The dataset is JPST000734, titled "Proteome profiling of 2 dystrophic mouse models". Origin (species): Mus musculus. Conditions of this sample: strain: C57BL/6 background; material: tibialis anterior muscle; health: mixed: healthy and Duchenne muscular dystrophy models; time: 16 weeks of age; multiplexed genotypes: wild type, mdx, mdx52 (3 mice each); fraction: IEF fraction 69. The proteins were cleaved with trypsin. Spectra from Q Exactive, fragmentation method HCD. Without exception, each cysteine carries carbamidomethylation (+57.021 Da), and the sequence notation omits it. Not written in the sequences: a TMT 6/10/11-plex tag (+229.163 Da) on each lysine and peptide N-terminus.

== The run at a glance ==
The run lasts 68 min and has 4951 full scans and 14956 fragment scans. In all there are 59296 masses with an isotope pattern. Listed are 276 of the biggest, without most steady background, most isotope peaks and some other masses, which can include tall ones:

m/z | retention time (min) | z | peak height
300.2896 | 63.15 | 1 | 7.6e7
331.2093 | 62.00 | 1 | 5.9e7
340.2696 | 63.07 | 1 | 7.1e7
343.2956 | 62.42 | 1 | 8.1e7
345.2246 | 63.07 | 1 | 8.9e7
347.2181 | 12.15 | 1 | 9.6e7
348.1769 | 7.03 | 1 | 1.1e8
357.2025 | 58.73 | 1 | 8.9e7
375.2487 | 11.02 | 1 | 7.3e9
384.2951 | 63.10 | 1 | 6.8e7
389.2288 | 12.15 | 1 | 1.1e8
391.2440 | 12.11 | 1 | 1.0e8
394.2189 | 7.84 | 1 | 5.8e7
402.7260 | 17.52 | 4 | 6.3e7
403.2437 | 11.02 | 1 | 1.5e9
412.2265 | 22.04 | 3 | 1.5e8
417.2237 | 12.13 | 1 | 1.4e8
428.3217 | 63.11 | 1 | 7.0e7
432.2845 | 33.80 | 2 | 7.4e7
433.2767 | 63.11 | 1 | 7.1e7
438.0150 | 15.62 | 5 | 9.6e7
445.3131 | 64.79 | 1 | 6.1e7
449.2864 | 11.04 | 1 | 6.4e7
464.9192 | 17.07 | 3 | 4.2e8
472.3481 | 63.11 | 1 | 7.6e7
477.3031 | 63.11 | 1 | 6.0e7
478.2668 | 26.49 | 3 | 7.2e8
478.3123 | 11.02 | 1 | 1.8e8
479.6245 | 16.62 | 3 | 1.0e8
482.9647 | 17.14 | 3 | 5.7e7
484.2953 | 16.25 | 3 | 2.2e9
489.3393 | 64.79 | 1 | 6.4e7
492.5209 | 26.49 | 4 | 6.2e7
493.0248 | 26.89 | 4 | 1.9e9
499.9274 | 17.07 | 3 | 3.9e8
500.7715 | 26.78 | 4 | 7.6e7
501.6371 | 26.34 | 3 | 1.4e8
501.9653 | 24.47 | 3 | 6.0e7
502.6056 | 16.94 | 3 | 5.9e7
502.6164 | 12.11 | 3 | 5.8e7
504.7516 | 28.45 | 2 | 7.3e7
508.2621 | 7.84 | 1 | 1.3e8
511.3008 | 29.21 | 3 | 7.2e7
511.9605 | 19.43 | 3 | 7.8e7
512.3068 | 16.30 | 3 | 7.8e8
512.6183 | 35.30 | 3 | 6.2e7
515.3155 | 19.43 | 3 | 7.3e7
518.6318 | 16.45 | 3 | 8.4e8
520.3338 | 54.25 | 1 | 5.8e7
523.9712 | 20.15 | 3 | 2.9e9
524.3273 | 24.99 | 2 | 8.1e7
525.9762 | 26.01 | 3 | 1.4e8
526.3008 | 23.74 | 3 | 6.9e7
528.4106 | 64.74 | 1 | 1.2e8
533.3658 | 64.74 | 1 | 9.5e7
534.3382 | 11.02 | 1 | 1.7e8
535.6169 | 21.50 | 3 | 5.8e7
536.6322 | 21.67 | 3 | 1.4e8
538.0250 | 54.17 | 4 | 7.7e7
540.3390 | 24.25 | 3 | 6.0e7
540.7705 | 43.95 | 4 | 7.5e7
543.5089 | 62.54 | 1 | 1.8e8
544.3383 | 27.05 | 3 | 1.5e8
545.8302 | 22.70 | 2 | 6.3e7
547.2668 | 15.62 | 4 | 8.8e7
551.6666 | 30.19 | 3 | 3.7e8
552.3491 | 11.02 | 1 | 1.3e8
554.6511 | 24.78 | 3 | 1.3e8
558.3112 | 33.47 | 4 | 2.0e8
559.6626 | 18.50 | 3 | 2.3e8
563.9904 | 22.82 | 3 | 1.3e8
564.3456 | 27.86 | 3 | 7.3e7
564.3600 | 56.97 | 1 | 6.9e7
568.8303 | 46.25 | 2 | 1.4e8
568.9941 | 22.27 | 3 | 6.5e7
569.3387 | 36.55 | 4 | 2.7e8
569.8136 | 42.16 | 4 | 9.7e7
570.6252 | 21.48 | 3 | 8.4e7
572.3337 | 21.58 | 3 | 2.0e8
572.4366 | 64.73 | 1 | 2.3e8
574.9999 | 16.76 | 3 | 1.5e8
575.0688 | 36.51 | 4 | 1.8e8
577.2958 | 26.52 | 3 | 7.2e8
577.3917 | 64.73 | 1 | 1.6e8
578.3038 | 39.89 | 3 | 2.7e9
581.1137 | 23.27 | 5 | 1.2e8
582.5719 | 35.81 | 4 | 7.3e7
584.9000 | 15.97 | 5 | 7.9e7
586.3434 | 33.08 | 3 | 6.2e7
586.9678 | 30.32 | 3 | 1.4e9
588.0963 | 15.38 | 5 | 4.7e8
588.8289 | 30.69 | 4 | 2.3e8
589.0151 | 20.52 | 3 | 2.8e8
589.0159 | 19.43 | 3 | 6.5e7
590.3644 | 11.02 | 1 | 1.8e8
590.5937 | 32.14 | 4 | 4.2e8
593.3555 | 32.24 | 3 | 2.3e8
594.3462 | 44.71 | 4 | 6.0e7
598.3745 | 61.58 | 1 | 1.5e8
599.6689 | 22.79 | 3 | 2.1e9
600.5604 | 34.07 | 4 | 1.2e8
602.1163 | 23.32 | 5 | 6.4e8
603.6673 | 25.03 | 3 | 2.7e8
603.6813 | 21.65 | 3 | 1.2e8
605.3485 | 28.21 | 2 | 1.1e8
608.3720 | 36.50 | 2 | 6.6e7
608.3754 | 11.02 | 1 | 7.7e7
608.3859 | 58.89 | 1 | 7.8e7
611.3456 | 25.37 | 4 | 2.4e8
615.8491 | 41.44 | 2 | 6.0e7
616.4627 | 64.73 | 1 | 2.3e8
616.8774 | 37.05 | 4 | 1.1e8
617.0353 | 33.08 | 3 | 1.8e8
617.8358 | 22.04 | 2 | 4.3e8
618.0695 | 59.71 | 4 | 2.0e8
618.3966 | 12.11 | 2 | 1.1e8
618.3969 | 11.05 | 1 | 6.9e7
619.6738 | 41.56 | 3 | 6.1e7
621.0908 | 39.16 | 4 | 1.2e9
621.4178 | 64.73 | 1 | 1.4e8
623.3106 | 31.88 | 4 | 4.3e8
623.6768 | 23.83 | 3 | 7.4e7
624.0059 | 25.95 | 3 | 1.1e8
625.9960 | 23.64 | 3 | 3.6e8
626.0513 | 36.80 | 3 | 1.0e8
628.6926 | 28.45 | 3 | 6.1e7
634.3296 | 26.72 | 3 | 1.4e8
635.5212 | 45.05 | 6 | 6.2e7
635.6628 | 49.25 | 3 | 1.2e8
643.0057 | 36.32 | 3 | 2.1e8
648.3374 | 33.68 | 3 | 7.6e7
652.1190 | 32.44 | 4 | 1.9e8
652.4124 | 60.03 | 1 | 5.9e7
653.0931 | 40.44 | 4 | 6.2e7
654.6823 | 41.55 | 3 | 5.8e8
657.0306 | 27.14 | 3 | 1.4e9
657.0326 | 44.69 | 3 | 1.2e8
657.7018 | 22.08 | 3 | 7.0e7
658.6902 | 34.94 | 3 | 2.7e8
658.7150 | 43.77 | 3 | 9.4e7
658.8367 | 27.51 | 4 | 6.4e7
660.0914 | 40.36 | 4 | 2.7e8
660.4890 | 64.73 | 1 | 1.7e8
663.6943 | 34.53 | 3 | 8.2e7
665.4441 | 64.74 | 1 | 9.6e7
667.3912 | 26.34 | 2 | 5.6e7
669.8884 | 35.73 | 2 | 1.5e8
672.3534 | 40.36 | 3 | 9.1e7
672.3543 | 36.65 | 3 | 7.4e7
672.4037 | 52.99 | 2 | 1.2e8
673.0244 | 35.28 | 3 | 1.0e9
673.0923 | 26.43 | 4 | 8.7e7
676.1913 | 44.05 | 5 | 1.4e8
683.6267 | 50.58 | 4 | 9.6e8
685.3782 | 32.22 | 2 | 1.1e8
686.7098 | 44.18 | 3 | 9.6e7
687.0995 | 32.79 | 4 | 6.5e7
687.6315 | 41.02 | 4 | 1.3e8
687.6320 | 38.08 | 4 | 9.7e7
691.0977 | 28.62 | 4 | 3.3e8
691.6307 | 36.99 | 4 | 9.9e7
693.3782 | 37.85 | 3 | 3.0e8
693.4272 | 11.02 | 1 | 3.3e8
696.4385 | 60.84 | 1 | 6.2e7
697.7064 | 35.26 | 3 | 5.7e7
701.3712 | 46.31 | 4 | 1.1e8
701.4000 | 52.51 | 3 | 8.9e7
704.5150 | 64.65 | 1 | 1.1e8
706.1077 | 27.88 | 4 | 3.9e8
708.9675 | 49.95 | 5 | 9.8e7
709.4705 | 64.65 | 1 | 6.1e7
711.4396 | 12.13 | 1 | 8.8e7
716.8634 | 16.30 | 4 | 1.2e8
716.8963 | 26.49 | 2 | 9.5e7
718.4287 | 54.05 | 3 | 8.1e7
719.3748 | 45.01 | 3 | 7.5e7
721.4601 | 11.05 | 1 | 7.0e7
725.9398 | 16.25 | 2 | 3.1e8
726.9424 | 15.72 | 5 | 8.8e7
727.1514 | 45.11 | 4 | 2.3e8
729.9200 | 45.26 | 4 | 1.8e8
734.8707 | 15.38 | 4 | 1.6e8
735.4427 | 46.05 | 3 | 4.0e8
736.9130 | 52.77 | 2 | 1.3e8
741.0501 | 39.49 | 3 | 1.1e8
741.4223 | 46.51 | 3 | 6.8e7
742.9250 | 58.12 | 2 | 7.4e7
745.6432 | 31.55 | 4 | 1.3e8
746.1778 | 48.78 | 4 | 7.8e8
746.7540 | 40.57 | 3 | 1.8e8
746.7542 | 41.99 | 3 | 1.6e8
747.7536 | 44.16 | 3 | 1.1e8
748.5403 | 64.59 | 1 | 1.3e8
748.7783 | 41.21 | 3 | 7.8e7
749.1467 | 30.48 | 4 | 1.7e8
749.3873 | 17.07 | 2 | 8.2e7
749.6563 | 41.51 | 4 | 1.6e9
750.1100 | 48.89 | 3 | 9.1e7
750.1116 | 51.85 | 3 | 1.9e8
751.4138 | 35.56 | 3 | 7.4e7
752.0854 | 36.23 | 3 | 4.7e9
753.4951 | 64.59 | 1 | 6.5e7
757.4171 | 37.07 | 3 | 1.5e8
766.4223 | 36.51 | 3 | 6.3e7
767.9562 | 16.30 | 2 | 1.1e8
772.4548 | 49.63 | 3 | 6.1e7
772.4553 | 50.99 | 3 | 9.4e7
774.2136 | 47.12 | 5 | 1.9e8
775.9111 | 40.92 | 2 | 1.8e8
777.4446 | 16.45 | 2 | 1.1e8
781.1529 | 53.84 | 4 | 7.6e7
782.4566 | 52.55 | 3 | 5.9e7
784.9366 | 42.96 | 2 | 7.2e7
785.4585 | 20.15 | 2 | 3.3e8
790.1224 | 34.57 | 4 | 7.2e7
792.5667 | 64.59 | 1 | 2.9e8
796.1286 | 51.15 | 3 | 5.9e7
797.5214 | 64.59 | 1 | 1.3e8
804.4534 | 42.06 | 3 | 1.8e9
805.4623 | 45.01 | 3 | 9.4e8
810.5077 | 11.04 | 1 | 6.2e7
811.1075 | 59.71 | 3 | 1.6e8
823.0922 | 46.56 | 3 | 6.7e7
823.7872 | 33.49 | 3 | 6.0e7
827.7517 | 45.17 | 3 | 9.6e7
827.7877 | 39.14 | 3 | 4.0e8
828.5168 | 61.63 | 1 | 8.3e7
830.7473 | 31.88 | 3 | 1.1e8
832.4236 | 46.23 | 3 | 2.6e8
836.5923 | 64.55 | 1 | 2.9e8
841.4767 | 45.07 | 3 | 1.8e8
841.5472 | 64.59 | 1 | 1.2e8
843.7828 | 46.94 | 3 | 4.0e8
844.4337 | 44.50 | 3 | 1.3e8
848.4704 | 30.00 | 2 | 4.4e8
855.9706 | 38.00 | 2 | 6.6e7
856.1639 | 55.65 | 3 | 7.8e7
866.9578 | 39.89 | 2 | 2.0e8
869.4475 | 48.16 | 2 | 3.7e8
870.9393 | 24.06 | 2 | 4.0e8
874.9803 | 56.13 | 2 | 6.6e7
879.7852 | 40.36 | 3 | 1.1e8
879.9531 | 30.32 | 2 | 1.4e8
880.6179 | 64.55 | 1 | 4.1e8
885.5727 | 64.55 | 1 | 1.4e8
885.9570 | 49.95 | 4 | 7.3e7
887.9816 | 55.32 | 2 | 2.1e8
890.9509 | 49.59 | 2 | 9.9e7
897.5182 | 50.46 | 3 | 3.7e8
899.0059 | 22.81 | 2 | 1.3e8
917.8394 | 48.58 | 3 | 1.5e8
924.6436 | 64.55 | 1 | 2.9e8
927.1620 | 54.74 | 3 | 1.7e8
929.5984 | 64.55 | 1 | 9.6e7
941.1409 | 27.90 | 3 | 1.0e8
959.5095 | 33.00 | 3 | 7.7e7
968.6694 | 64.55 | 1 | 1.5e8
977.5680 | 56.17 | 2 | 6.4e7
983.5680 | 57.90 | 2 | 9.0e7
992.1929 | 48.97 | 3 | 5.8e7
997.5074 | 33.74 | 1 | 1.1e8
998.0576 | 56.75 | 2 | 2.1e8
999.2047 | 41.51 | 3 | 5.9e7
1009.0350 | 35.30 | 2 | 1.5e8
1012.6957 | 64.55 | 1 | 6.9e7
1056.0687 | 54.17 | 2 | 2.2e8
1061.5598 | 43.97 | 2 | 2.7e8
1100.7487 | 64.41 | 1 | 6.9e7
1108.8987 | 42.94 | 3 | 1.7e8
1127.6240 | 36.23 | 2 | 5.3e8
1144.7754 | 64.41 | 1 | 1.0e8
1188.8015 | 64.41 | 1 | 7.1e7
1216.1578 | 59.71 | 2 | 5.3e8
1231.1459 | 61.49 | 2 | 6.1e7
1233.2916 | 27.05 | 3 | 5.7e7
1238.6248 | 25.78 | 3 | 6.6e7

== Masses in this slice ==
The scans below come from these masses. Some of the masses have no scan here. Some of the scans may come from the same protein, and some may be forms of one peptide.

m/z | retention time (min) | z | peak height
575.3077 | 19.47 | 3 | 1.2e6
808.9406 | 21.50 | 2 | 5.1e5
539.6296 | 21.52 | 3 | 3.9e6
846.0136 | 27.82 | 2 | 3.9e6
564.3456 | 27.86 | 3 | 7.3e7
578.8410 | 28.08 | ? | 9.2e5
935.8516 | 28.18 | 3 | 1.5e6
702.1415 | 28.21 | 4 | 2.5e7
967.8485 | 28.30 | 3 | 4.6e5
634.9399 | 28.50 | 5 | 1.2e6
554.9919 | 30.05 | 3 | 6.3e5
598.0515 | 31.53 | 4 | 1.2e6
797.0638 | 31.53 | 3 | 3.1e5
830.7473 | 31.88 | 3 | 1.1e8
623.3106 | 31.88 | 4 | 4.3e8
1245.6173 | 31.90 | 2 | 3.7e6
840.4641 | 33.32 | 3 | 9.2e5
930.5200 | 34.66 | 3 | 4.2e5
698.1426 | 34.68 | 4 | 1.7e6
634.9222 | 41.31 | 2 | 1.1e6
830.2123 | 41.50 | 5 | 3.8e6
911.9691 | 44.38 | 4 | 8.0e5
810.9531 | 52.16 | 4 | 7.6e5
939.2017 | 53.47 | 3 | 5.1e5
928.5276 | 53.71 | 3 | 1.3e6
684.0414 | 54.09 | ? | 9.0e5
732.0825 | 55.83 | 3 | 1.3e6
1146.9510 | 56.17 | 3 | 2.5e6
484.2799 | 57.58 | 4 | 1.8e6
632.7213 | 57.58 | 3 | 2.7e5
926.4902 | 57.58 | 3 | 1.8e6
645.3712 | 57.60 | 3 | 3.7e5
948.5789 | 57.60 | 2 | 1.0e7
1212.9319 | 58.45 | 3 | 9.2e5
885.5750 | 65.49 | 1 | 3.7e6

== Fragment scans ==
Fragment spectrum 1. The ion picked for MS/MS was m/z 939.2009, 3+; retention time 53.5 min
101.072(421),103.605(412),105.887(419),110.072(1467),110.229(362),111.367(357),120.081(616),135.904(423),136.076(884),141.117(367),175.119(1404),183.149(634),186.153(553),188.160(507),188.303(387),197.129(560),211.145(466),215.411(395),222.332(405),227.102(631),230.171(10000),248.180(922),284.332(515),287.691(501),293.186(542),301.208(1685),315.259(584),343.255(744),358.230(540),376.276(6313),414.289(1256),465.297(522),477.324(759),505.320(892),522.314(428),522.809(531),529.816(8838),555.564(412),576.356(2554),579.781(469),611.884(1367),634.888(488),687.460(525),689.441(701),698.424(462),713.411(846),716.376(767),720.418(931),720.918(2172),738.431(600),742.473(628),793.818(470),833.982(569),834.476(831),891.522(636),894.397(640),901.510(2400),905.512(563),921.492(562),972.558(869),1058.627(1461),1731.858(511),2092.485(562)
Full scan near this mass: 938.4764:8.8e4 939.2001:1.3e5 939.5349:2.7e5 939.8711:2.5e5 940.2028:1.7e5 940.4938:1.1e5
First choice: none found

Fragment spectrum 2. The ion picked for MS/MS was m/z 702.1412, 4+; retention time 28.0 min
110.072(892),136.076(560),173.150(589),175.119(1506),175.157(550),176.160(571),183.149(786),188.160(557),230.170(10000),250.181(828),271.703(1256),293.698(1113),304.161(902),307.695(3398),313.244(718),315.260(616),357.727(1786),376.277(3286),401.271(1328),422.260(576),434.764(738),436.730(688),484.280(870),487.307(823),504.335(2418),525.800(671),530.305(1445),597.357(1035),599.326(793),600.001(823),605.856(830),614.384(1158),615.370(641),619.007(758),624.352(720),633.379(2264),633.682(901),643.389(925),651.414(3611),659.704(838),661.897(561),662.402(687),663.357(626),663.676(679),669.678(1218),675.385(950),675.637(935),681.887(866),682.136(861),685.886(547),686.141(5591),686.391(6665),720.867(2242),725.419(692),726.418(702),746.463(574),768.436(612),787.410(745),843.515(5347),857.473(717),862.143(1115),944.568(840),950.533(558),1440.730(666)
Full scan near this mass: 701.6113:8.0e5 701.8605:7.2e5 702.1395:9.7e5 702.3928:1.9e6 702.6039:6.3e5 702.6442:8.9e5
First choice: IRDQM[Oxidation]AATEQDKTPLQ[Deamidated]QK - very high, 99%
Source protein: Sarcoplasmic/endoplasmic reticulum calcium ATPase 1 (Atp2a1, Q8R429)
Annotation: 376.277 [y1], 504.335 [y2], 633.379 [y3], 746.463 [y4], 843.515 [y5], 422.260 [y5 2+], 944.568 [y6], 651.414 [y7 2+], 250.181 [b2 2+], 614.384 [b3], 307.695 [b3 2+], 487.307 [y2-NH3], 615.370 [y3-H2O], 950.533 [y13-NH3 2+], 597.357 [b3-NH3], 725.419 [b4-NH3], 436.730 [b5-NH3 2+], 1440.730 [b11-CH4SO], 315.260 [a1], 686.141 [precursor-CH4SO 4+], 230.170 [intact tag], 686.391 [precursor-CH4SO 4+ 13C]

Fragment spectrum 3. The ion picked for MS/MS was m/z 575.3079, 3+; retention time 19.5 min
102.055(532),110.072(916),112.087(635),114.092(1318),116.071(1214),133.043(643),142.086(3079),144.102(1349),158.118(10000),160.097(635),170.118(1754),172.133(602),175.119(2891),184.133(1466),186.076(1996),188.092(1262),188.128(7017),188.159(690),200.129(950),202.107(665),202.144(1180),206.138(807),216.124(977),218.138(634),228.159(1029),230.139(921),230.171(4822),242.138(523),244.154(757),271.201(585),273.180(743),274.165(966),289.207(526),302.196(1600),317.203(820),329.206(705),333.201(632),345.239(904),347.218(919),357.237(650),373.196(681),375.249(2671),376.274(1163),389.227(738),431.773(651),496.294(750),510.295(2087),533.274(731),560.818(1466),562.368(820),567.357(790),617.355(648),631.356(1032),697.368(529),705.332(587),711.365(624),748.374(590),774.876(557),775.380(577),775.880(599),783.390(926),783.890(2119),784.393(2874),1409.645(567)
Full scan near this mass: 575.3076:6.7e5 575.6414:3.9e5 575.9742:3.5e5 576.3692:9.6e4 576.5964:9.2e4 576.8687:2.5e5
First choice: SSEKEELCQR - high, 90%
Source protein: Intersectin-2 (Itsn2, Q9Z0R6)
Annotation: 175.119 [y1], 705.332 [y5], 317.203 [b1], 533.274 [b3], 510.295 [b5 2+], 631.356 [b7 2+], 711.365 [b8 2+], 289.207 [a1], 102.055 [immonium E], 112.087 [immonium R-NH3], 133.043 [immonium C(cam)], 230.171 [intact tag]

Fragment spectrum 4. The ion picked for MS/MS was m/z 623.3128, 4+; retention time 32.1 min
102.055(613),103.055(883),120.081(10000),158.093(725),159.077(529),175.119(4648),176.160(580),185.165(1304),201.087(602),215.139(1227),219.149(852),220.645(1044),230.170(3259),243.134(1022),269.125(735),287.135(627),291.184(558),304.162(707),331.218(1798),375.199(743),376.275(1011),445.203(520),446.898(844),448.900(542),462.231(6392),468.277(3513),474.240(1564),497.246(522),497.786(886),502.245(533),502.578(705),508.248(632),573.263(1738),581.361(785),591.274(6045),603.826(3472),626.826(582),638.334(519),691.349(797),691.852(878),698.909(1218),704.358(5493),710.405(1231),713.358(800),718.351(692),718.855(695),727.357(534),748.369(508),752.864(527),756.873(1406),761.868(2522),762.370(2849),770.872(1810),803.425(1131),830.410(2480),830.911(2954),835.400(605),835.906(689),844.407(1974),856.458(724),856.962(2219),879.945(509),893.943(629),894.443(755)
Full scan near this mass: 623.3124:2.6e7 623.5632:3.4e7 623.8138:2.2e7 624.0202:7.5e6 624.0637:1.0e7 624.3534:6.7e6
First choice: THIEQRPDCSSFVIESAER - very high, 99%
Source protein: Myosin-binding protein C, fast-type (Mybpc2, Q5XKE0)
Annotation: 175.119 [y1], 304.162 [y2], 375.199 [y3], 462.231 [y4], 591.274 [y5], 704.358 [y6], 803.425 [y7], 331.218 [b1], 468.277 [b2], 581.361 [b3], 291.184 [b3 2+], 710.405 [b4], 497.786 [b6 2+], 603.826 [b8 2+], 727.357 [b10 2+], 770.872 [b11 2+], 844.407 [b12 2+], 893.943 [b13 2+], 158.093 [y1-NH3], 287.135 [y2-NH3], 445.203 [y4-NH3], 573.263 [y5-H2O], 718.351 [b10-H2O 2+], 761.868 [b11-H2O 2+], 835.400 [b12-H2O 2+], 159.077 [int SA], 201.087 [int AE], 215.139 [int IE-CO], 243.134 [int IE], 497.246 [int QRPD], 508.248 [int HIEQ], 102.055 [immonium E], 120.081 [immonium F], 230.170 [intact tag], 718.855 [b10-H2O 2+ 13C], 762.370 [b11-H2O 2+ 13C], 835.906 [b12-H2O 2+ 13C], 894.443 [b13 2+ 13C]

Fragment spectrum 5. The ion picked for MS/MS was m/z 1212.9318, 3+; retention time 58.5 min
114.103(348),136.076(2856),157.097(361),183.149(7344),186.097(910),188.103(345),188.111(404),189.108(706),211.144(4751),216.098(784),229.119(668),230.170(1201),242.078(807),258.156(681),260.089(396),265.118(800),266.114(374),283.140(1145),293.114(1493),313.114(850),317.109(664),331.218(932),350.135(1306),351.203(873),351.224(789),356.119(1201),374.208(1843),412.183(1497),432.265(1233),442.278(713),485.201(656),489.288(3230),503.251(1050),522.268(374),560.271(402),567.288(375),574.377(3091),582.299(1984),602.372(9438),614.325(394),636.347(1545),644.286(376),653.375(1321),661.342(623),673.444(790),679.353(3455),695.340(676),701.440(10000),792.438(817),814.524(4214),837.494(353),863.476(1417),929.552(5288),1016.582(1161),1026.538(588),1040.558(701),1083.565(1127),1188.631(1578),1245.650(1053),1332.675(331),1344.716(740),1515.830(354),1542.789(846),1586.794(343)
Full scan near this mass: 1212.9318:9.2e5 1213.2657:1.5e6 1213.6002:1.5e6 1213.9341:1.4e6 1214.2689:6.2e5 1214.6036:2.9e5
First choice: TSLVASQDCTPLGSNM[Oxidation]SDQEQLLNVENQRR isolated at M+1 - low, 40%; or another sequence or form - low, 60%
Source protein: Supervillin (Svil, Q8K4L3), if the peptide is right
Annotation: 331.218 [b1], 701.440 [b5], 1542.789 [b13-NH3], 673.444 [a5], 230.170 [intact tag]

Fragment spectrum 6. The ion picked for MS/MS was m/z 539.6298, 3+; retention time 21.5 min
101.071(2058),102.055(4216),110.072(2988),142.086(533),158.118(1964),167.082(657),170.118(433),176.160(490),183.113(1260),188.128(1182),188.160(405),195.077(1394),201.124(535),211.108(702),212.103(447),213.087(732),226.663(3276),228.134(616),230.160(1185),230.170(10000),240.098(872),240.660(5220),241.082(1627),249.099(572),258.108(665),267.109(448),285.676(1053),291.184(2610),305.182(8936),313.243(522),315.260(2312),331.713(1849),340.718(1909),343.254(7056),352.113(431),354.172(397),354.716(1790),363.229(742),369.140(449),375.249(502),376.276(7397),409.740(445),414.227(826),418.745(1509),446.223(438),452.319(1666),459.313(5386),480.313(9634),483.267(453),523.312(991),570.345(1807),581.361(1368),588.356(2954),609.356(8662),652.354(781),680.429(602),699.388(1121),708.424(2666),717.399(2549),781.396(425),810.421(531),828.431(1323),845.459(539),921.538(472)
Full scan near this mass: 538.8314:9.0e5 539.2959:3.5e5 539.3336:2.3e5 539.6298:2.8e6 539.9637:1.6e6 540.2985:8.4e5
First choice: IHEVQEEM[Oxidation]K - very high, 99%
Source protein: Ubiquitin conjugation factor E4 B (Ube4b, Q9ES00)
Annotation: 376.276 [y1], 523.312 [y2], 652.354 [y3], 781.396 [y4], 343.254 [b1], 480.313 [b2], 240.660 [b2 2+], 609.356 [b3], 305.182 [b3 2+], 708.424 [b4], 354.716 [b4 2+], 418.745 [b5 2+], 483.267 [b6 2+], 459.313 [y2-CH4SO], 588.356 [y3-CH4SO], 717.399 [y4-CH4SO], 845.459 [y5-CH4SO], 446.223 [y5-H2O 2+], 409.740 [b5-H2O 2+], 315.260 [a1], 452.319 [a2], 581.361 [a3], 680.429 [a4], 228.134 [int VQ], 240.098 [int QE-H2O], 249.099 [int HE-H2O], 258.108 [int QE], 267.109 [int HE], 101.071 [immonium Q], 102.055 [immonium E], 110.072 [immonium H], 230.170 [intact tag]

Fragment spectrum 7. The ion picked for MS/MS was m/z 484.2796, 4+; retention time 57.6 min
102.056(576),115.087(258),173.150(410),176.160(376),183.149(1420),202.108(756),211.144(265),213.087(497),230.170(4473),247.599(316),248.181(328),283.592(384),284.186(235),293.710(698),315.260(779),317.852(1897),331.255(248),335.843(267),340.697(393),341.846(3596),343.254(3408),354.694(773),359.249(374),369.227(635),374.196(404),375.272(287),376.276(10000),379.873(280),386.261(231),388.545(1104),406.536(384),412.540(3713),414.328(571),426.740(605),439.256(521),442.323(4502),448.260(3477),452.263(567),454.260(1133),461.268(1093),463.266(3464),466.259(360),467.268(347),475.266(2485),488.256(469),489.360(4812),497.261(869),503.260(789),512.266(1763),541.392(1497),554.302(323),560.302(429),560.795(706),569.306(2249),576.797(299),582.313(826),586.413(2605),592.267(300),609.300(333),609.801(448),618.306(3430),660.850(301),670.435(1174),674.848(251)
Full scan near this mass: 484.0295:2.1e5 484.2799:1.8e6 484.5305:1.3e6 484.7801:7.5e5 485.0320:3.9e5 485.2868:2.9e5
First choice: LVVEISDPDLPLK and a calcium ion in place of two protons (+37.947 Da), position not fixed by the fragments - high, 90%
Source protein: Myosin-binding protein C, fast-type (Mybpc2, Q5XKE0)
Annotation: 376.276 [y1], 489.360 [y2], 586.413 [y3], 293.710 [y3 2+], 426.740 [y5 2+], 475.266 [y6 2+], 343.254 [b1], 442.323 [b2], 541.392 [b3], 670.435 [b4], 359.249 [y1-NH3], 466.259 [y6-H2O 2+], 315.260 [a1], 414.328 [a2], 183.149 [int LP-CO], 211.144 [int LP], 213.087 [int DP], 102.056 [immonium E], 230.170 [intact tag]

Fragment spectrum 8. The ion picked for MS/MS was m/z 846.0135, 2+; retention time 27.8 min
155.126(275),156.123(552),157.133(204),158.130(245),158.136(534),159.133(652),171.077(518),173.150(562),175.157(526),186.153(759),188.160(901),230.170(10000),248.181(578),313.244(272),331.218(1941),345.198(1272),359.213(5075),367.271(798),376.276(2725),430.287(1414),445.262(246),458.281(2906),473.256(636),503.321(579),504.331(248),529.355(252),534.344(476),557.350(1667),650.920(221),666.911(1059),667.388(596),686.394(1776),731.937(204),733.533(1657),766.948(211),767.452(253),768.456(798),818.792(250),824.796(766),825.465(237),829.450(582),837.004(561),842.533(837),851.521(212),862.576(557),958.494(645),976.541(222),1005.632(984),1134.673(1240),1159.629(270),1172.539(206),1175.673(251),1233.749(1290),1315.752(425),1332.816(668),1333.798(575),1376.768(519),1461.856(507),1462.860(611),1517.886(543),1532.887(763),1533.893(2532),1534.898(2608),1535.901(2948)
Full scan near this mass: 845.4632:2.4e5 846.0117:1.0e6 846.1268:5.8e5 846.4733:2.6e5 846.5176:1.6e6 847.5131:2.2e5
First choice: EVVEE[Methyl]EKK - high, 90%
Source protein: Myosin-binding protein C, fast-type (Mybpc2, Q5XKE0)
Annotation: 376.276 [y1], 733.533 [y2], 862.576 [y3], 1005.632 [y4], 503.321 [y4 2+], 1134.673 [y5], 1233.749 [y6], 1332.816 [y7], 666.911 [y7 2+], 359.213 [b1], 458.281 [b2], 557.350 [b3], 686.394 [b4], 829.450 [b5], 958.494 [b6], 1315.752 [b7], 331.218 [a1], 430.287 [a2], 529.355 [a3], 837.004 [precursor-H2O 2+], 230.170 [intact tag]

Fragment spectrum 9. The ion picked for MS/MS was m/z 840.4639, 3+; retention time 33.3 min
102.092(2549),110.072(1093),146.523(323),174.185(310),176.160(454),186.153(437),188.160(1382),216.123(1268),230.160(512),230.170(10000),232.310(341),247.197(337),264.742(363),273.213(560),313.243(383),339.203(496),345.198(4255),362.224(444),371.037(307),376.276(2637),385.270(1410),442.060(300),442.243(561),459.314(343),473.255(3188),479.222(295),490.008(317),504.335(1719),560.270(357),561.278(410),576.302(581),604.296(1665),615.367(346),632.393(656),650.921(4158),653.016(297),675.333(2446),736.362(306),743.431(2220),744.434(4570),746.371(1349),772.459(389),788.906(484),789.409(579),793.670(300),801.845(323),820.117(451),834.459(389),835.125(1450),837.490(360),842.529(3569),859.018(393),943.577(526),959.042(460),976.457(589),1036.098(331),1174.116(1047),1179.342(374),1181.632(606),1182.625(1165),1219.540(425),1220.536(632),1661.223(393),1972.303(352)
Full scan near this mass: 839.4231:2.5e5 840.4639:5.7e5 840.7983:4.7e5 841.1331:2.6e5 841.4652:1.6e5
First choice: DQMAATEQDKTPLQQK - very high, 99%
Source protein: Sarcoplasmic/endoplasmic reticulum calcium ATPase 1 (Atp2a1, Q8R429)
Annotation: 376.276 [y1], 504.335 [y2], 632.393 [y3], 842.529 [y5], 943.577 [y6], 650.921 [y7 2+], 772.459 [y9 2+], 345.198 [b1], 473.255 [b2], 604.296 [b3], 675.333 [b4], 746.371 [b5], 976.457 [b7], 1219.540 [b9], 788.906 [b10 2+], 615.367 [y3-NH3], 576.302 [a3], 834.459 [precursor-H2O 3+], 339.203 [int PLQ], 459.314 [int KT], 230.170 [intact tag], 789.409 [b10 2+ 13C], 1220.536 [b9 13C]

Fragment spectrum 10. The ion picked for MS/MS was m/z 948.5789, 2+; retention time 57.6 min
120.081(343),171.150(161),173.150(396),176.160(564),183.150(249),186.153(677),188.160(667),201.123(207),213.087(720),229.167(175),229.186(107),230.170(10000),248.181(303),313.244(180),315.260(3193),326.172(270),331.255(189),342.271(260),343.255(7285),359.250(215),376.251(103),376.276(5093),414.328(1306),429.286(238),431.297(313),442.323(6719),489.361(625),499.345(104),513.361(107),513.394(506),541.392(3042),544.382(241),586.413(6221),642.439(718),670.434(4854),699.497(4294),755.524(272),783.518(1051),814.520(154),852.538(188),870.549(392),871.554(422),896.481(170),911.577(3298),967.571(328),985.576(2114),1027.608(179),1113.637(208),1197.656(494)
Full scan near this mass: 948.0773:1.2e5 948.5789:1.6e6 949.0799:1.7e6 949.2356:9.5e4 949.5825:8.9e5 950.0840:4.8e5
Against scan 7, this peptide measures about 37.95 Da lighter. Recurring here: that scan's b1, b2, b3, b4, y1, y2 and y3.
First choice: LVVEISDPDLPLK - very high, 99%
Source protein: Myosin-binding protein C, fast-type (Mybpc2, Q5XKE0)
Annotation: 376.276 [y1], 489.361 [y2], 586.413 [y3], 699.497 [y4], 814.520 [y5], 911.577 [y6], 1113.637 [y8], 343.255 [b1], 442.323 [b2], 541.392 [b3], 670.434 [b4], 783.518 [b5], 870.549 [b6], 985.576 [b7], 1197.656 [b9], 359.250 [y1-NH3], 852.538 [b6-H2O], 967.571 [b7-H2O], 315.260 [a1], 414.328 [a2], 513.394 [a3], 642.439 [a4], 755.524 [a5], 201.123 [int IS], 213.087 [int DP], 326.172 [int PDL], 230.170 [intact tag], 871.554 [b6 13C]

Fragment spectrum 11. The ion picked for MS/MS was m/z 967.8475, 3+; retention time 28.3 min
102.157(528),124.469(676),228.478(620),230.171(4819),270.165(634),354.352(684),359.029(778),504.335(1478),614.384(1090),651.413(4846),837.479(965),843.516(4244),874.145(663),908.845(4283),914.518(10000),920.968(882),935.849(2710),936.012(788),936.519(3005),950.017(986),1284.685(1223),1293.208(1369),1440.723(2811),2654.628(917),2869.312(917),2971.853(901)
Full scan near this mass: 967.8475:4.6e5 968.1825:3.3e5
First choice: no reliable match

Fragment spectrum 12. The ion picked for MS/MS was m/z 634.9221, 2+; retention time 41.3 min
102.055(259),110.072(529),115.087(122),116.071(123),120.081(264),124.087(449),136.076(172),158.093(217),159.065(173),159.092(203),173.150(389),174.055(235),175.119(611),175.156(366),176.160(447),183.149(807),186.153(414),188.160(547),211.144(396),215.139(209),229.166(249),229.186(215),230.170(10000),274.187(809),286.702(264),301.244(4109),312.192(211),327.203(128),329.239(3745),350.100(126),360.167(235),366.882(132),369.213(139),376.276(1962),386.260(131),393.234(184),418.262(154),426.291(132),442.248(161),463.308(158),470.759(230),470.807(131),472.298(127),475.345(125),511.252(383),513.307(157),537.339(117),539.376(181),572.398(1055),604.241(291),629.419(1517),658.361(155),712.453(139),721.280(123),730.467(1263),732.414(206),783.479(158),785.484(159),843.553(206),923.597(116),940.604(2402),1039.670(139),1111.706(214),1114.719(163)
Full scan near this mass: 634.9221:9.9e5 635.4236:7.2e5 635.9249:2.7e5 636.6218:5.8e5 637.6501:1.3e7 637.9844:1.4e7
First choice: VPLTGPVK - very high, 99%
Source protein: Sarcoplasmic/endoplasmic reticulum calcium ATPase 1 (Atp2a1, Q8R429)
Annotation: 376.276 [y1], 475.345 [y2], 572.398 [y3], 629.419 [y4], 730.467 [y5], 843.553 [y6], 940.604 [y7], 470.807 [y7 2+], 329.239 [b1], 426.291 [b2], 539.376 [b3], 712.453 [y5-H2O], 301.244 [a1], 183.149 [int PL-CO], 211.144 [int PL], 215.139 [int LT], 312.192 [int PLT], 369.213 [int PLTG], 230.170 [intact tag]

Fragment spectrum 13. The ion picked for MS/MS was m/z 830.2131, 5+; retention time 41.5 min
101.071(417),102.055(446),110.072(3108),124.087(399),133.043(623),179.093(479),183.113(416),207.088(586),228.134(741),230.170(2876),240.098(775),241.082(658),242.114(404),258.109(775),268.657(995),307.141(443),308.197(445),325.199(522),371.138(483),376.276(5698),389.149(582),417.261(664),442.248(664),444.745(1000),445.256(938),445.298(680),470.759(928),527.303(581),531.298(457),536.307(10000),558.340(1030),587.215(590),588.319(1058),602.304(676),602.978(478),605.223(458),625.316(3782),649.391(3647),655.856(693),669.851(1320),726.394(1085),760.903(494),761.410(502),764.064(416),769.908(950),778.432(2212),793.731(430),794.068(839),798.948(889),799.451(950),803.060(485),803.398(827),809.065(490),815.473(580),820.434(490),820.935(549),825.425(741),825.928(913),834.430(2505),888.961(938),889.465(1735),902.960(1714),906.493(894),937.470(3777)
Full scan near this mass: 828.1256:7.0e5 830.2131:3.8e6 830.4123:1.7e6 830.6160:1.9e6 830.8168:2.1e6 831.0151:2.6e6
First choice: unknown

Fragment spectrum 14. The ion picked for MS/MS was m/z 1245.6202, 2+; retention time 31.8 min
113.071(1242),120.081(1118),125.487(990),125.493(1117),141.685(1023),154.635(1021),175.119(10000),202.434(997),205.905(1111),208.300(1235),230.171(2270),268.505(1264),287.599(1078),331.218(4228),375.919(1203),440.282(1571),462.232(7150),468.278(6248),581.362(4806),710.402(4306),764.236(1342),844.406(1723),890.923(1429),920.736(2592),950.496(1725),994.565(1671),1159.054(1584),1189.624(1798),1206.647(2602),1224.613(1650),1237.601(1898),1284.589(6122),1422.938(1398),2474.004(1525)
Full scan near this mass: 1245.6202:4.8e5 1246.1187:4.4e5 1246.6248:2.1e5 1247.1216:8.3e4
Same neutral mass as scan 4, in a different charge state and at about the same time. Recurring here: that scan's b1, b2, b3, b4, b12 2+, y1 and y4.
First choice: THIEQRPDCSSFVIESAER - very high, 99%
Source protein: Myosin-binding protein C, fast-type (Mybpc2, Q5XKE0)
Annotation: 175.119 [y1], 462.232 [y4], 950.496 [y8], 1284.589 [y11], 890.923 [y15 2+], 331.218 [b1], 468.278 [b2], 581.362 [b3], 710.402 [b4], 994.565 [b6], 1206.647 [b8], 844.406 [b12 2+], 1189.624 [b8-NH3], 440.282 [a2], 120.081 [immonium F], 230.171 [intact tag]

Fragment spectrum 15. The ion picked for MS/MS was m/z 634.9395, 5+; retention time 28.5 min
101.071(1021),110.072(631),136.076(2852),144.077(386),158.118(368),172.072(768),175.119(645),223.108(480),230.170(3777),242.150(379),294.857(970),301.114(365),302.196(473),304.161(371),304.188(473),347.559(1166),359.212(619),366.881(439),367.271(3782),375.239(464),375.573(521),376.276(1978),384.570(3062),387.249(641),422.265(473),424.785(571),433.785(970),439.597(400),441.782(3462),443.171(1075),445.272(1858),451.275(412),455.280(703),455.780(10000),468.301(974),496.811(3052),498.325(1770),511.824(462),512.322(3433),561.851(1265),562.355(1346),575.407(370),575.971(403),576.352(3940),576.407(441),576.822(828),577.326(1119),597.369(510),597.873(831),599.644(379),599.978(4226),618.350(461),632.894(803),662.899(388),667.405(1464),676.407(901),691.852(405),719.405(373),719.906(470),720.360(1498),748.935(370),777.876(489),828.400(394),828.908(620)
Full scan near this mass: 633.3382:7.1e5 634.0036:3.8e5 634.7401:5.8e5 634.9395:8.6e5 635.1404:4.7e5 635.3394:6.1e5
First choice: EKGHIQLSYTDGDDCGSDKK isolated at M+1 - very high, 99%
Source protein: Cation-independent mannose-6-phosphate receptor (Igf2r, Q07113)
Annotation: 376.276 [y1], 367.271 [y2 2+], 424.785 [y3 2+], 468.301 [y4 2+], 496.811 [y5 2+], 576.822 [y6 2+], 691.852 [y8 2+], 720.360 [y9 2+], 777.876 [y10 2+], 828.400 [y11 2+], 359.212 [b1], 387.249 [b3 2+], 455.780 [b4 2+], 304.188 [b4 3+], 512.322 [b5 2+], 576.352 [b6 2+], 384.570 [b6 3+], 632.894 [b7 2+], 422.265 [b7 3+], 676.407 [b8 2+], 451.275 [b8 3+], 667.405 [b8-H2O 2+], 748.935 [b9-H2O 2+], 242.150 [int IQ], 101.071 [immonium Q], 110.072 [immonium H], 136.076 [immonium Y], 230.170 [intact tag], 577.326 [y6 2+ 13C], 828.908 [y11 2+ 13C]

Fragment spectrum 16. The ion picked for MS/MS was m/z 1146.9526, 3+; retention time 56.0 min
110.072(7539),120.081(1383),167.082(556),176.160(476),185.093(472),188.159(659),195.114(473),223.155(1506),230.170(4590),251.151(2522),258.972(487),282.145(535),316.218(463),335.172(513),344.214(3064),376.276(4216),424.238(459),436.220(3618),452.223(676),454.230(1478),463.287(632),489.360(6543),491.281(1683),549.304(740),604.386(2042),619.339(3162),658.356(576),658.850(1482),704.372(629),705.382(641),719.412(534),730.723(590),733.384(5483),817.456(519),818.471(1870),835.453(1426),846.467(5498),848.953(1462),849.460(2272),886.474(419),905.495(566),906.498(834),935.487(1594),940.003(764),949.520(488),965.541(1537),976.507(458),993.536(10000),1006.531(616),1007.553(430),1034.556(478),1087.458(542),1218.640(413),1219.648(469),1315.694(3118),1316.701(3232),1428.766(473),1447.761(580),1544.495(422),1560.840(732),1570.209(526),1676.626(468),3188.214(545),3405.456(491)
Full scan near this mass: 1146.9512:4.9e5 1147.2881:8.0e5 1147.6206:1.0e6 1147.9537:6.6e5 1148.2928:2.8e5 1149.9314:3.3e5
First choice: NFQNIFPPSATLHLSNIPPSVSEDDLK - very high, 99%
Source protein: Polypyrimidine tract-binding protein 1 (Ptbp1, P17225)
Annotation: 376.276 [y1], 489.360 [y2], 604.386 [y3], 719.412 [y4], 935.487 [y6], 1034.556 [y7], 1218.640 [y9], 1315.694 [y10], 658.356 [y10 2+], 1428.766 [y11], 344.214 [b1], 491.281 [b2], 619.339 [b3], 733.384 [b4], 846.467 [b5], 993.536 [b6], 848.953 [b13 2+], 905.495 [b14 2+], 976.507 [b6-NH3], 940.003 [b15-H2O 2+], 316.218 [a1], 463.287 [a2], 818.471 [a5], 965.541 [a6], 167.082 [int PS-H2O], 185.093 [int PS], 195.114 [int PP], 223.155 [int LH-CO], 251.151 [int LH], 282.145 [int PPS], 452.223 [int HLSN], 454.230 [int PPSAT], 110.072 [immonium H], 120.081 [immonium F], 230.170 [intact tag], 849.460 [b13 2+ 13C], 1219.648 [y9 13C], 1316.701 [y10 13C]

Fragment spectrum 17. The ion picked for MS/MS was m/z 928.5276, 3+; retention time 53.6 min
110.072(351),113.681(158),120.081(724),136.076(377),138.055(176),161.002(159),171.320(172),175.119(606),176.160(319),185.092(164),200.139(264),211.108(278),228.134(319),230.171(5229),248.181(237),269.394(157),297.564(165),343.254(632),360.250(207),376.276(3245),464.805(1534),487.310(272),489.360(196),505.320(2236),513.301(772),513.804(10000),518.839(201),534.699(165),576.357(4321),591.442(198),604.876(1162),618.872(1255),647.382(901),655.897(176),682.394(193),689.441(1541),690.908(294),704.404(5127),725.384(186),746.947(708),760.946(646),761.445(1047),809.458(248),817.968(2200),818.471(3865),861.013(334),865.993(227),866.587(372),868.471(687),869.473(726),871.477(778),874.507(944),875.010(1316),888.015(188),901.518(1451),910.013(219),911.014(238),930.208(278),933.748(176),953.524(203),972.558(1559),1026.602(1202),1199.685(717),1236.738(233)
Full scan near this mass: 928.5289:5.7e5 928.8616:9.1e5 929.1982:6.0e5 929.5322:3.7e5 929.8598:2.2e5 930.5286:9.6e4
First choice: LNKD[Dehydrated]DPIGNINLAM[Oxidation]EIAEK - low, 45%; or LNKDD[Dehydrated]PIGNINLAM[Oxidation]EIAEK - low, 45%
The site of the modification is ambiguous.
Source protein: Alpha-actinin-2 (Actn2, Q9JI91)
Annotation (best match): 376.276 [y1], 505.320 [y2], 576.357 [y3], 689.441 [y4], 343.254 [b1], 1026.602 [b5], 513.804 [b5 2+], 1236.738 [b7], 618.872 [b7 2+], 647.382 [b8 2+], 704.404 [b9 2+], 760.946 [b10 2+], 817.968 [b11 2+], 874.507 [b12 2+], 487.310 [y2-H2O], 972.558 [y7-CH4SO], 1199.685 [y9-CH4SO], 809.458 [b11-NH3 2+], 865.993 [b12-NH3 2+], 901.518 [b13-NH3 2+], 200.139 [int NI-CO], 228.134 [int NI], 230.171 [intact tag], 761.445 [b10 2+ 13C], 818.471 [b11 2+ 13C], 875.010 [b12 2+ 13C]

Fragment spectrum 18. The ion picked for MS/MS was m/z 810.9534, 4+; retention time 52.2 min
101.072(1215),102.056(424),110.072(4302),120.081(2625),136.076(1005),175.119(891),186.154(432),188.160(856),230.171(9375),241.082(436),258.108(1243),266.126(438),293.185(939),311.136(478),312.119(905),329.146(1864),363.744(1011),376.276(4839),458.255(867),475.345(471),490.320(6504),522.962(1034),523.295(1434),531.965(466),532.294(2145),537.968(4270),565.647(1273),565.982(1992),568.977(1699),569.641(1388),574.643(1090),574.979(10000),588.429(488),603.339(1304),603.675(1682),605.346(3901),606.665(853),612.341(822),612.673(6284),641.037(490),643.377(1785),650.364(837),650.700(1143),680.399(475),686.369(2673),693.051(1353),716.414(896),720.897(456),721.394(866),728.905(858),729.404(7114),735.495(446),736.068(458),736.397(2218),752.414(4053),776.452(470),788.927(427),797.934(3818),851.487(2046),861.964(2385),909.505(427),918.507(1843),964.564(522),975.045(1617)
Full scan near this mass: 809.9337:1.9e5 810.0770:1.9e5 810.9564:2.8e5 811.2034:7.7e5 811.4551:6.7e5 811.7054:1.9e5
First choice: NNIDKLEGDHQLIQEALVFDNK - very high, 99%
Source protein: Alpha-actinin-2 (Actn2, Q9JI91)
Annotation: 376.276 [y1], 490.320 [y2], 605.346 [y3], 752.414 [y4], 851.487 [y5], 964.564 [y6], 458.255 [b2], 686.369 [b4], 643.377 [b7 2+], 729.404 [b9 2+], 797.934 [b10 2+], 532.294 [b10 3+], 861.964 [b11 2+], 574.979 [b11 3+], 918.507 [b12 2+], 612.673 [b12 3+], 975.045 [b13 2+], 650.364 [b13 3+], 693.051 [b14 3+], 736.068 [b15 3+], 720.897 [b9-NH3 2+], 788.927 [b10-H2O 2+], 909.505 [b12-H2O 2+], 258.108 [int QE], 266.126 [int HQ], 311.136 [int QEA-H2O], 329.146 [int QEA], 101.072 [immonium Q], 102.056 [immonium E], 110.072 [immonium H], 120.081 [immonium F], 230.171 [intact tag], 650.700 [b13 3+ 13C]

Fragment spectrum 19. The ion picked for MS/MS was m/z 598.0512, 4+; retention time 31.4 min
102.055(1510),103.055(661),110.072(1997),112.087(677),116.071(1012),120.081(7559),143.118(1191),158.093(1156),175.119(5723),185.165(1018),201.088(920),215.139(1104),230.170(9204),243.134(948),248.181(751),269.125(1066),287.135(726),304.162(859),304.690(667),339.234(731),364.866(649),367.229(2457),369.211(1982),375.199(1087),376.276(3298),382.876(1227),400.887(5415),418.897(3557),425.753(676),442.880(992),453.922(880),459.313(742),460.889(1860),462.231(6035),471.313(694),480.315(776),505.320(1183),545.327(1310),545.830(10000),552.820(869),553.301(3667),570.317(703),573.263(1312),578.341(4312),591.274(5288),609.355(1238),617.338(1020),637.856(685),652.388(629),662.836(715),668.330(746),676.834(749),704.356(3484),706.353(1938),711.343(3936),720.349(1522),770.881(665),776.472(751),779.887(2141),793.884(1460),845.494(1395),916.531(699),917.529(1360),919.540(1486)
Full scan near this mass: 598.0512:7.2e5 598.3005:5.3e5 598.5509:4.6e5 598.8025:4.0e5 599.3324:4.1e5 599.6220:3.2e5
Relative to scan 4, the neutral mass is about 101.05 Da lighter. Shared peaks include that scan's y1, y2, y3, y4, y5 and y6. Shifted by that mass, divided by the ion's charge: scan 4's b2 to 367.229 (b1 here), b3 to 480.315 (b2 here), b4 to 609.355 (b3 here), b8 2+ to 553.301 (b7 2+ here), b10 2+ to 676.834 (b9 2+ here).
First choice: HIEQRPDCSSFVIESAER - very high, 99%
Source protein: Myosin-binding protein C, fast-type (Mybpc2, Q5XKE0)
Annotation: 175.119 [y1], 304.162 [y2], 375.199 [y3], 462.231 [y4], 591.274 [y5], 704.356 [y6], 367.229 [b1], 480.315 [b2], 609.355 [b3], 369.211 [b4 2+], 553.301 [b7 2+], 676.834 [b9 2+], 720.349 [b10 2+], 793.884 [b11 2+], 158.093 [y1-NH3], 287.135 [y2-NH3], 573.263 [y5-H2O], 711.343 [b10-H2O 2+], 339.234 [a1], 201.088 [int AE], 215.139 [int IE-CO], 243.134 [int IE], 102.055 [immonium E], 110.072 [immonium H], 112.087 [immonium R-NH3], 120.081 [immonium F], 230.170 [intact tag]

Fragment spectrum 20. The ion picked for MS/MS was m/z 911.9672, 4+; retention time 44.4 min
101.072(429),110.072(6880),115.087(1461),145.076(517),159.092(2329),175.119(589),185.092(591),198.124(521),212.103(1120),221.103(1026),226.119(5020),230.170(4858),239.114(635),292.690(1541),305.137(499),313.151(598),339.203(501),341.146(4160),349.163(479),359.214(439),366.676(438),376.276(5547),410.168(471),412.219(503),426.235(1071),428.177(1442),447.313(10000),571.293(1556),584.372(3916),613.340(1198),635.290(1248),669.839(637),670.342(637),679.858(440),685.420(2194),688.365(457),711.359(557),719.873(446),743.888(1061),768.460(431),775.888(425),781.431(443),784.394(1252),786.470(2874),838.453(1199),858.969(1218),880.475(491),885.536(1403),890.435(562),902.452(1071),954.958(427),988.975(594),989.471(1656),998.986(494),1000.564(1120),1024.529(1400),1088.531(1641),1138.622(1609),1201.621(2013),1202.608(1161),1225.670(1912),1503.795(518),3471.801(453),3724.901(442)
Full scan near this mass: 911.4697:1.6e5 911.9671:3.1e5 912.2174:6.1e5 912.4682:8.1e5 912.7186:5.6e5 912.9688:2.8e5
First choice: EM[Oxidation]EPLGWIHTQPNESPQLSPQDVTTHAK - very high, 99%
Source protein: Pre-mRNA-processing-splicing factor 8 (Prpf8, Q99PV0)
Annotation: 376.276 [y1], 447.313 [y2], 584.372 [y3], 292.690 [y3 2+], 685.420 [y4], 786.470 [y5], 885.536 [y6], 1000.564 [y7], 1225.670 [y9], 613.340 [y9 2+], 359.214 [b1], 635.290 [b3], 902.452 [b6], 1088.531 [b7], 1201.621 [b8], 669.839 [b9 2+], 784.394 [b11 2+], 768.460 [y5-H2O], 571.293 [b3-CH4SO], 781.431 [b5-CH4SO], 838.453 [b6-CH4SO], 1024.529 [b7-CH4SO], 711.359 [b10-H2O 2+], 988.975 [b15-H2O 2+], 989.471 [b15-NH3 2+], 185.092 [int SP], 198.124 [int QP-CO], 212.103 [int PN], 221.103 [int HT-H2O], 226.119 [int QP], 239.114 [int HT], 313.151 [int SPQ], 339.203 [int PQL], 341.146 [int PNE], 426.235 [int SPQL], 428.177 [int PNES], 101.072 [immonium Q], 110.072 [immonium H], 159.092 [immonium W], 230.170 [intact tag], 670.342 [b9 2+ 13C]

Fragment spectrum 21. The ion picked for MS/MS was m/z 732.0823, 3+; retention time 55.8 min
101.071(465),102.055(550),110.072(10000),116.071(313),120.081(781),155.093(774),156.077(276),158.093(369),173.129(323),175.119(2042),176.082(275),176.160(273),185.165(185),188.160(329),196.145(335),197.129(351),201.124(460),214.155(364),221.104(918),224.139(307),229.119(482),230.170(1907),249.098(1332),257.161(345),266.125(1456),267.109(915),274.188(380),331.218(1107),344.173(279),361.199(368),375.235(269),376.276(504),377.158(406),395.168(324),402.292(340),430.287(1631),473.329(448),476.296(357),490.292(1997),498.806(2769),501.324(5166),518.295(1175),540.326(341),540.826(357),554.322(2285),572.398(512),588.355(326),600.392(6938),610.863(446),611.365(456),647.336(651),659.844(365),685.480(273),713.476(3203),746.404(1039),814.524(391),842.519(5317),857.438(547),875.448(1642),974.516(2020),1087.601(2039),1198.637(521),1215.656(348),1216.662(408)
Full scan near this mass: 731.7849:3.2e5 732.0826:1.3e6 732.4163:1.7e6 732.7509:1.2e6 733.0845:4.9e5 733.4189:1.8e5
First choice: TVAVLEHQLVEVEE[Methyl]TVR - high, 85%; or another sequence or form - very low, 15%
Source protein: Tripartite motif-containing protein 72 (Trim72, Q1XH17)
Annotation: 175.119 [y1], 274.188 [y2], 375.235 [y3], 518.295 [y4], 647.336 [y5], 746.404 [y6], 875.448 [y7], 974.516 [y8], 1087.601 [y9], 1215.656 [y10], 331.218 [b1], 430.287 [b2], 501.324 [b3], 600.392 [b4], 713.476 [b5], 842.519 [b6], 490.292 [b7 2+], 554.322 [b8 2+], 610.863 [b9 2+], 158.093 [y1-NH3], 257.161 [y2-NH3], 857.438 [y7-H2O], 1198.637 [y10-NH3], 402.292 [a2], 473.329 [a3], 572.398 [a4], 685.480 [a5], 814.524 [a6], 173.129 [int TV-CO], 201.124 [int TV], 229.119 [int VE], 249.098 [int EH-H2O], 266.125 [int HQ], 267.109 [int EH], 377.158 [int EHQ-H2O], 395.168 [int EHQ], 101.071 [immonium Q], 102.055 [immonium E], 110.072 [immonium H], 230.170 [intact tag], 611.365 [b9 2+ 13C], 1216.662 [y10 13C]

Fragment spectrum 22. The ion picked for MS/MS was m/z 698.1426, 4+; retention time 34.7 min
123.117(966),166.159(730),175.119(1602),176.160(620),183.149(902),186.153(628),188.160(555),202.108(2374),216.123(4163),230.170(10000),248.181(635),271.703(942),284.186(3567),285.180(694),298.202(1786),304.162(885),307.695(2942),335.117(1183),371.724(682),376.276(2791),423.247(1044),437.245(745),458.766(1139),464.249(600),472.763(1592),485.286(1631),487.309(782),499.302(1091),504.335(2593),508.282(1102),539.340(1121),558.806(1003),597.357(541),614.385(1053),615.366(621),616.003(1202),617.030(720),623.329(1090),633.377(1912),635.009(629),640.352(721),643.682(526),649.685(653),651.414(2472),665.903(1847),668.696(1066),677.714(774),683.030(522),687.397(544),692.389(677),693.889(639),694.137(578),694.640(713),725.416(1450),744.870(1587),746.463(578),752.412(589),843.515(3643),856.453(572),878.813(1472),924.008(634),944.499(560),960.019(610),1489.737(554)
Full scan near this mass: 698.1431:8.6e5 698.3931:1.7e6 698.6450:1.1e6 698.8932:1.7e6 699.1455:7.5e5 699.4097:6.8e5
Relative to scan 2, this peptide measures about 15.99 Da lighter. Shared peaks include that scan's b3, b3 2+, y1, y2, y3, y4, y5 and y7 2+.
First choice: IRDQMAATEQDKTPLQ[Deamidated]QK - very high, 99%
Source protein: Sarcoplasmic/endoplasmic reticulum calcium ATPase 1 (Atp2a1, Q8R429)
Annotation: 376.276 [y1], 504.335 [y2], 633.377 [y3], 746.463 [y4], 843.515 [y5], 651.414 [y7 2+], 614.385 [b3], 307.695 [b3 2+], 371.724 [b4 2+], 437.245 [b5 2+], 472.763 [b6 2+], 508.282 [b7 2+], 558.806 [b8 2+], 623.329 [b9 2+], 744.870 [b11 2+], 616.003 [b12 3+], 649.685 [b13 3+], 487.309 [y2-NH3], 615.366 [y3-H2O], 597.357 [b3-NH3], 725.416 [b4-NH3], 856.453 [b5-NH3], 464.249 [b6-NH3 2+], 693.889 [precursor-NH3 4+], 230.170 [intact tag], 694.137 [precursor-NH3 4+ 13C]

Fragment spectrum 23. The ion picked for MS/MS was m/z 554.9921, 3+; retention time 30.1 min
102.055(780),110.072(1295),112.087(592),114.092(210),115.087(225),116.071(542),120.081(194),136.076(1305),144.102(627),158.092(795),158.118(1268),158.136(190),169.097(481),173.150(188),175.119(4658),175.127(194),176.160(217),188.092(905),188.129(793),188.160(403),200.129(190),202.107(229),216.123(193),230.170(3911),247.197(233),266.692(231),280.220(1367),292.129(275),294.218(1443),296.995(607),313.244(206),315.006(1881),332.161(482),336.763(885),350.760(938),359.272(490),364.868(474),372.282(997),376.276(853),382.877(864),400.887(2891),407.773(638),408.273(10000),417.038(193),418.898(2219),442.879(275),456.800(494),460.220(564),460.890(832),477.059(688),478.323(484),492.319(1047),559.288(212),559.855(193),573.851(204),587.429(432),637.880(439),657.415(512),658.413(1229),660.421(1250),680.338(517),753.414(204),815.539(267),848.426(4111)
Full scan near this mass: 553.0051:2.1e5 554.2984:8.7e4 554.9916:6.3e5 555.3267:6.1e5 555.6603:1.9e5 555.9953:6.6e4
First choice: KLDPAYQVDR - very high, 99%
Source protein: Myosin-binding protein C, fast-type (Mybpc2, Q5XKE0)
Annotation: 175.119 [y1], 680.338 [y5], 848.426 [y7], 587.429 [b1], 294.218 [b1 2+], 350.760 [b2 2+], 815.539 [b3], 408.273 [b3 2+], 456.800 [b4 2+], 492.319 [b5 2+], 573.851 [b6 2+], 637.880 [b7 2+], 158.092 [y1-NH3], 332.161 [y5-NH3 2+], 169.097 [int PA], 292.129 [int YQ], 460.220 [int PAYQ], 559.288 [int PAYQV], 112.087 [immonium R-NH3], 136.076 [immonium Y], 230.170 [intact tag]

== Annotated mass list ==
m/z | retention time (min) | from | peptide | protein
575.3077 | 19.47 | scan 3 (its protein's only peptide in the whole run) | SSEKEELCQR | Itsn2 (rests on one peptide)
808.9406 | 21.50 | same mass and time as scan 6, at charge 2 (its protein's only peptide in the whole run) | IHEVQEEM[Oxidation]K | Ube4b (rests on one peptide)
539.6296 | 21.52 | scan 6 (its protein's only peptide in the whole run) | IHEVQEEM[Oxidation]K | Ube4b (rests on one peptide)
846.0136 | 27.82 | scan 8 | EVVEE[Methyl]EKK | Mybpc2
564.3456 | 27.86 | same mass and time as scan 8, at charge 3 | EVVEE[Methyl]EKK | Mybpc2
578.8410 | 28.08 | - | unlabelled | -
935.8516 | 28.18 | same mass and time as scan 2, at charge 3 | IRDQM[Oxidation]AATEQDKTPLQ[Deamidated]QK | Atp2a1
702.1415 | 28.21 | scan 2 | IRDQM[Oxidation]AATEQDKTPLQ[Deamidated]QK | Atp2a1
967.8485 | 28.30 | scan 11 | unlabelled | -
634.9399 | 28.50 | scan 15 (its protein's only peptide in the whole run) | EKGHIQLSYTDGDDCGSDKK isolated at M+1 | Igf2r (rests on one peptide)
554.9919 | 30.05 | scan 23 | KLDPAYQVDR | Mybpc2
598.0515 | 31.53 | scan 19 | HIEQRPDCSSFVIESAER | Mybpc2
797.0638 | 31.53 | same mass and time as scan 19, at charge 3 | HIEQRPDCSSFVIESAER | Mybpc2
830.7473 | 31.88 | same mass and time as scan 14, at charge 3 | THIEQRPDCSSFVIESAER | Mybpc2
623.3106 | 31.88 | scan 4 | THIEQRPDCSSFVIESAER | Mybpc2
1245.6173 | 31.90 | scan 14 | THIEQRPDCSSFVIESAER | Mybpc2
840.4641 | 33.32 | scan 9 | DQMAATEQDKTPLQQK | Atp2a1
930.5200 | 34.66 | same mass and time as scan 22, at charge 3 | IRDQMAATEQDKTPLQ[Deamidated]QK | Atp2a1
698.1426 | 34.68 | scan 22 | IRDQMAATEQDKTPLQ[Deamidated]QK | Atp2a1
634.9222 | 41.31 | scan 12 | VPLTGPVK | Atp2a1
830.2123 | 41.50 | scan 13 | unlabelled | -
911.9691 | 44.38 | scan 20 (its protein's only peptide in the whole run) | EM[Oxidation]EPLGWIHTQPNESPQLSPQDVTTHAK | Prpf8 (rests on one peptide)
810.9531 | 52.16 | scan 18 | NNIDKLEGDHQLIQEALVFDNK | Actn2
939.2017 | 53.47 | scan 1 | unlabelled | -
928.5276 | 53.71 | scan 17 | LNKD[Dehydrated]DPIGNINLAM[Oxidation]EIAEK (site uncertain) | Actn2
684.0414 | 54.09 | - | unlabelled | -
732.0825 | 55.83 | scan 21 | TVAVLEHQLVEVEE[Methyl]TVR | Trim72
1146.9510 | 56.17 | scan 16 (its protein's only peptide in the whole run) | NFQNIFPPSATLHLSNIPPSVSEDDLK | Ptbp1 (rests on one peptide)
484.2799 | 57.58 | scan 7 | LVVEISDPDLPLK with a calcium ion in place of two protons (+37.947 Da) (unlocalised) | Mybpc2
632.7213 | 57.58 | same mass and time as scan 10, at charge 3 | LVVEISDPDLPLK | Mybpc2
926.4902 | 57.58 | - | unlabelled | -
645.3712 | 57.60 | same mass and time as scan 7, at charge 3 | LVVEISDPDLPLK + a calcium ion in place of two protons (+37.947 Da) (site open) | Mybpc2
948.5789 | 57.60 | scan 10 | LVVEISDPDLPLK | Mybpc2
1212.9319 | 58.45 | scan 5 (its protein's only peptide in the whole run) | TSLVASQDCTPLGSNM[Oxidation]SDQEQLLNVENQRR isolated at M+1 (only a guess) | Svil, if the peptide is right (rests on one peptide)
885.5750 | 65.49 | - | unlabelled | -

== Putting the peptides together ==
- Scans 2, 9, 12 and 22: 3 peptides of Sarcoplasmic/endoplasmic reticulum calcium ATPase 1 (Atp2a1, Q8R429). These scans cover residues 235-252 and 535-542 of its 994 residues.
- Scans 4, 7, 8, 10, 14, 19 and 23: 5 peptides of Myosin-binding protein C, fast-type (Mybpc2, Q5XKE0). These scans cover residues 188-195, 256-265, 271-283 and 587-605 of its 1136 residues.
- Scans 17 and 18: 2 peptides of Alpha-actinin-2 (Actn2, Q9JI91). These scans cover residues 203-221 and 690-711 of its 894 residues.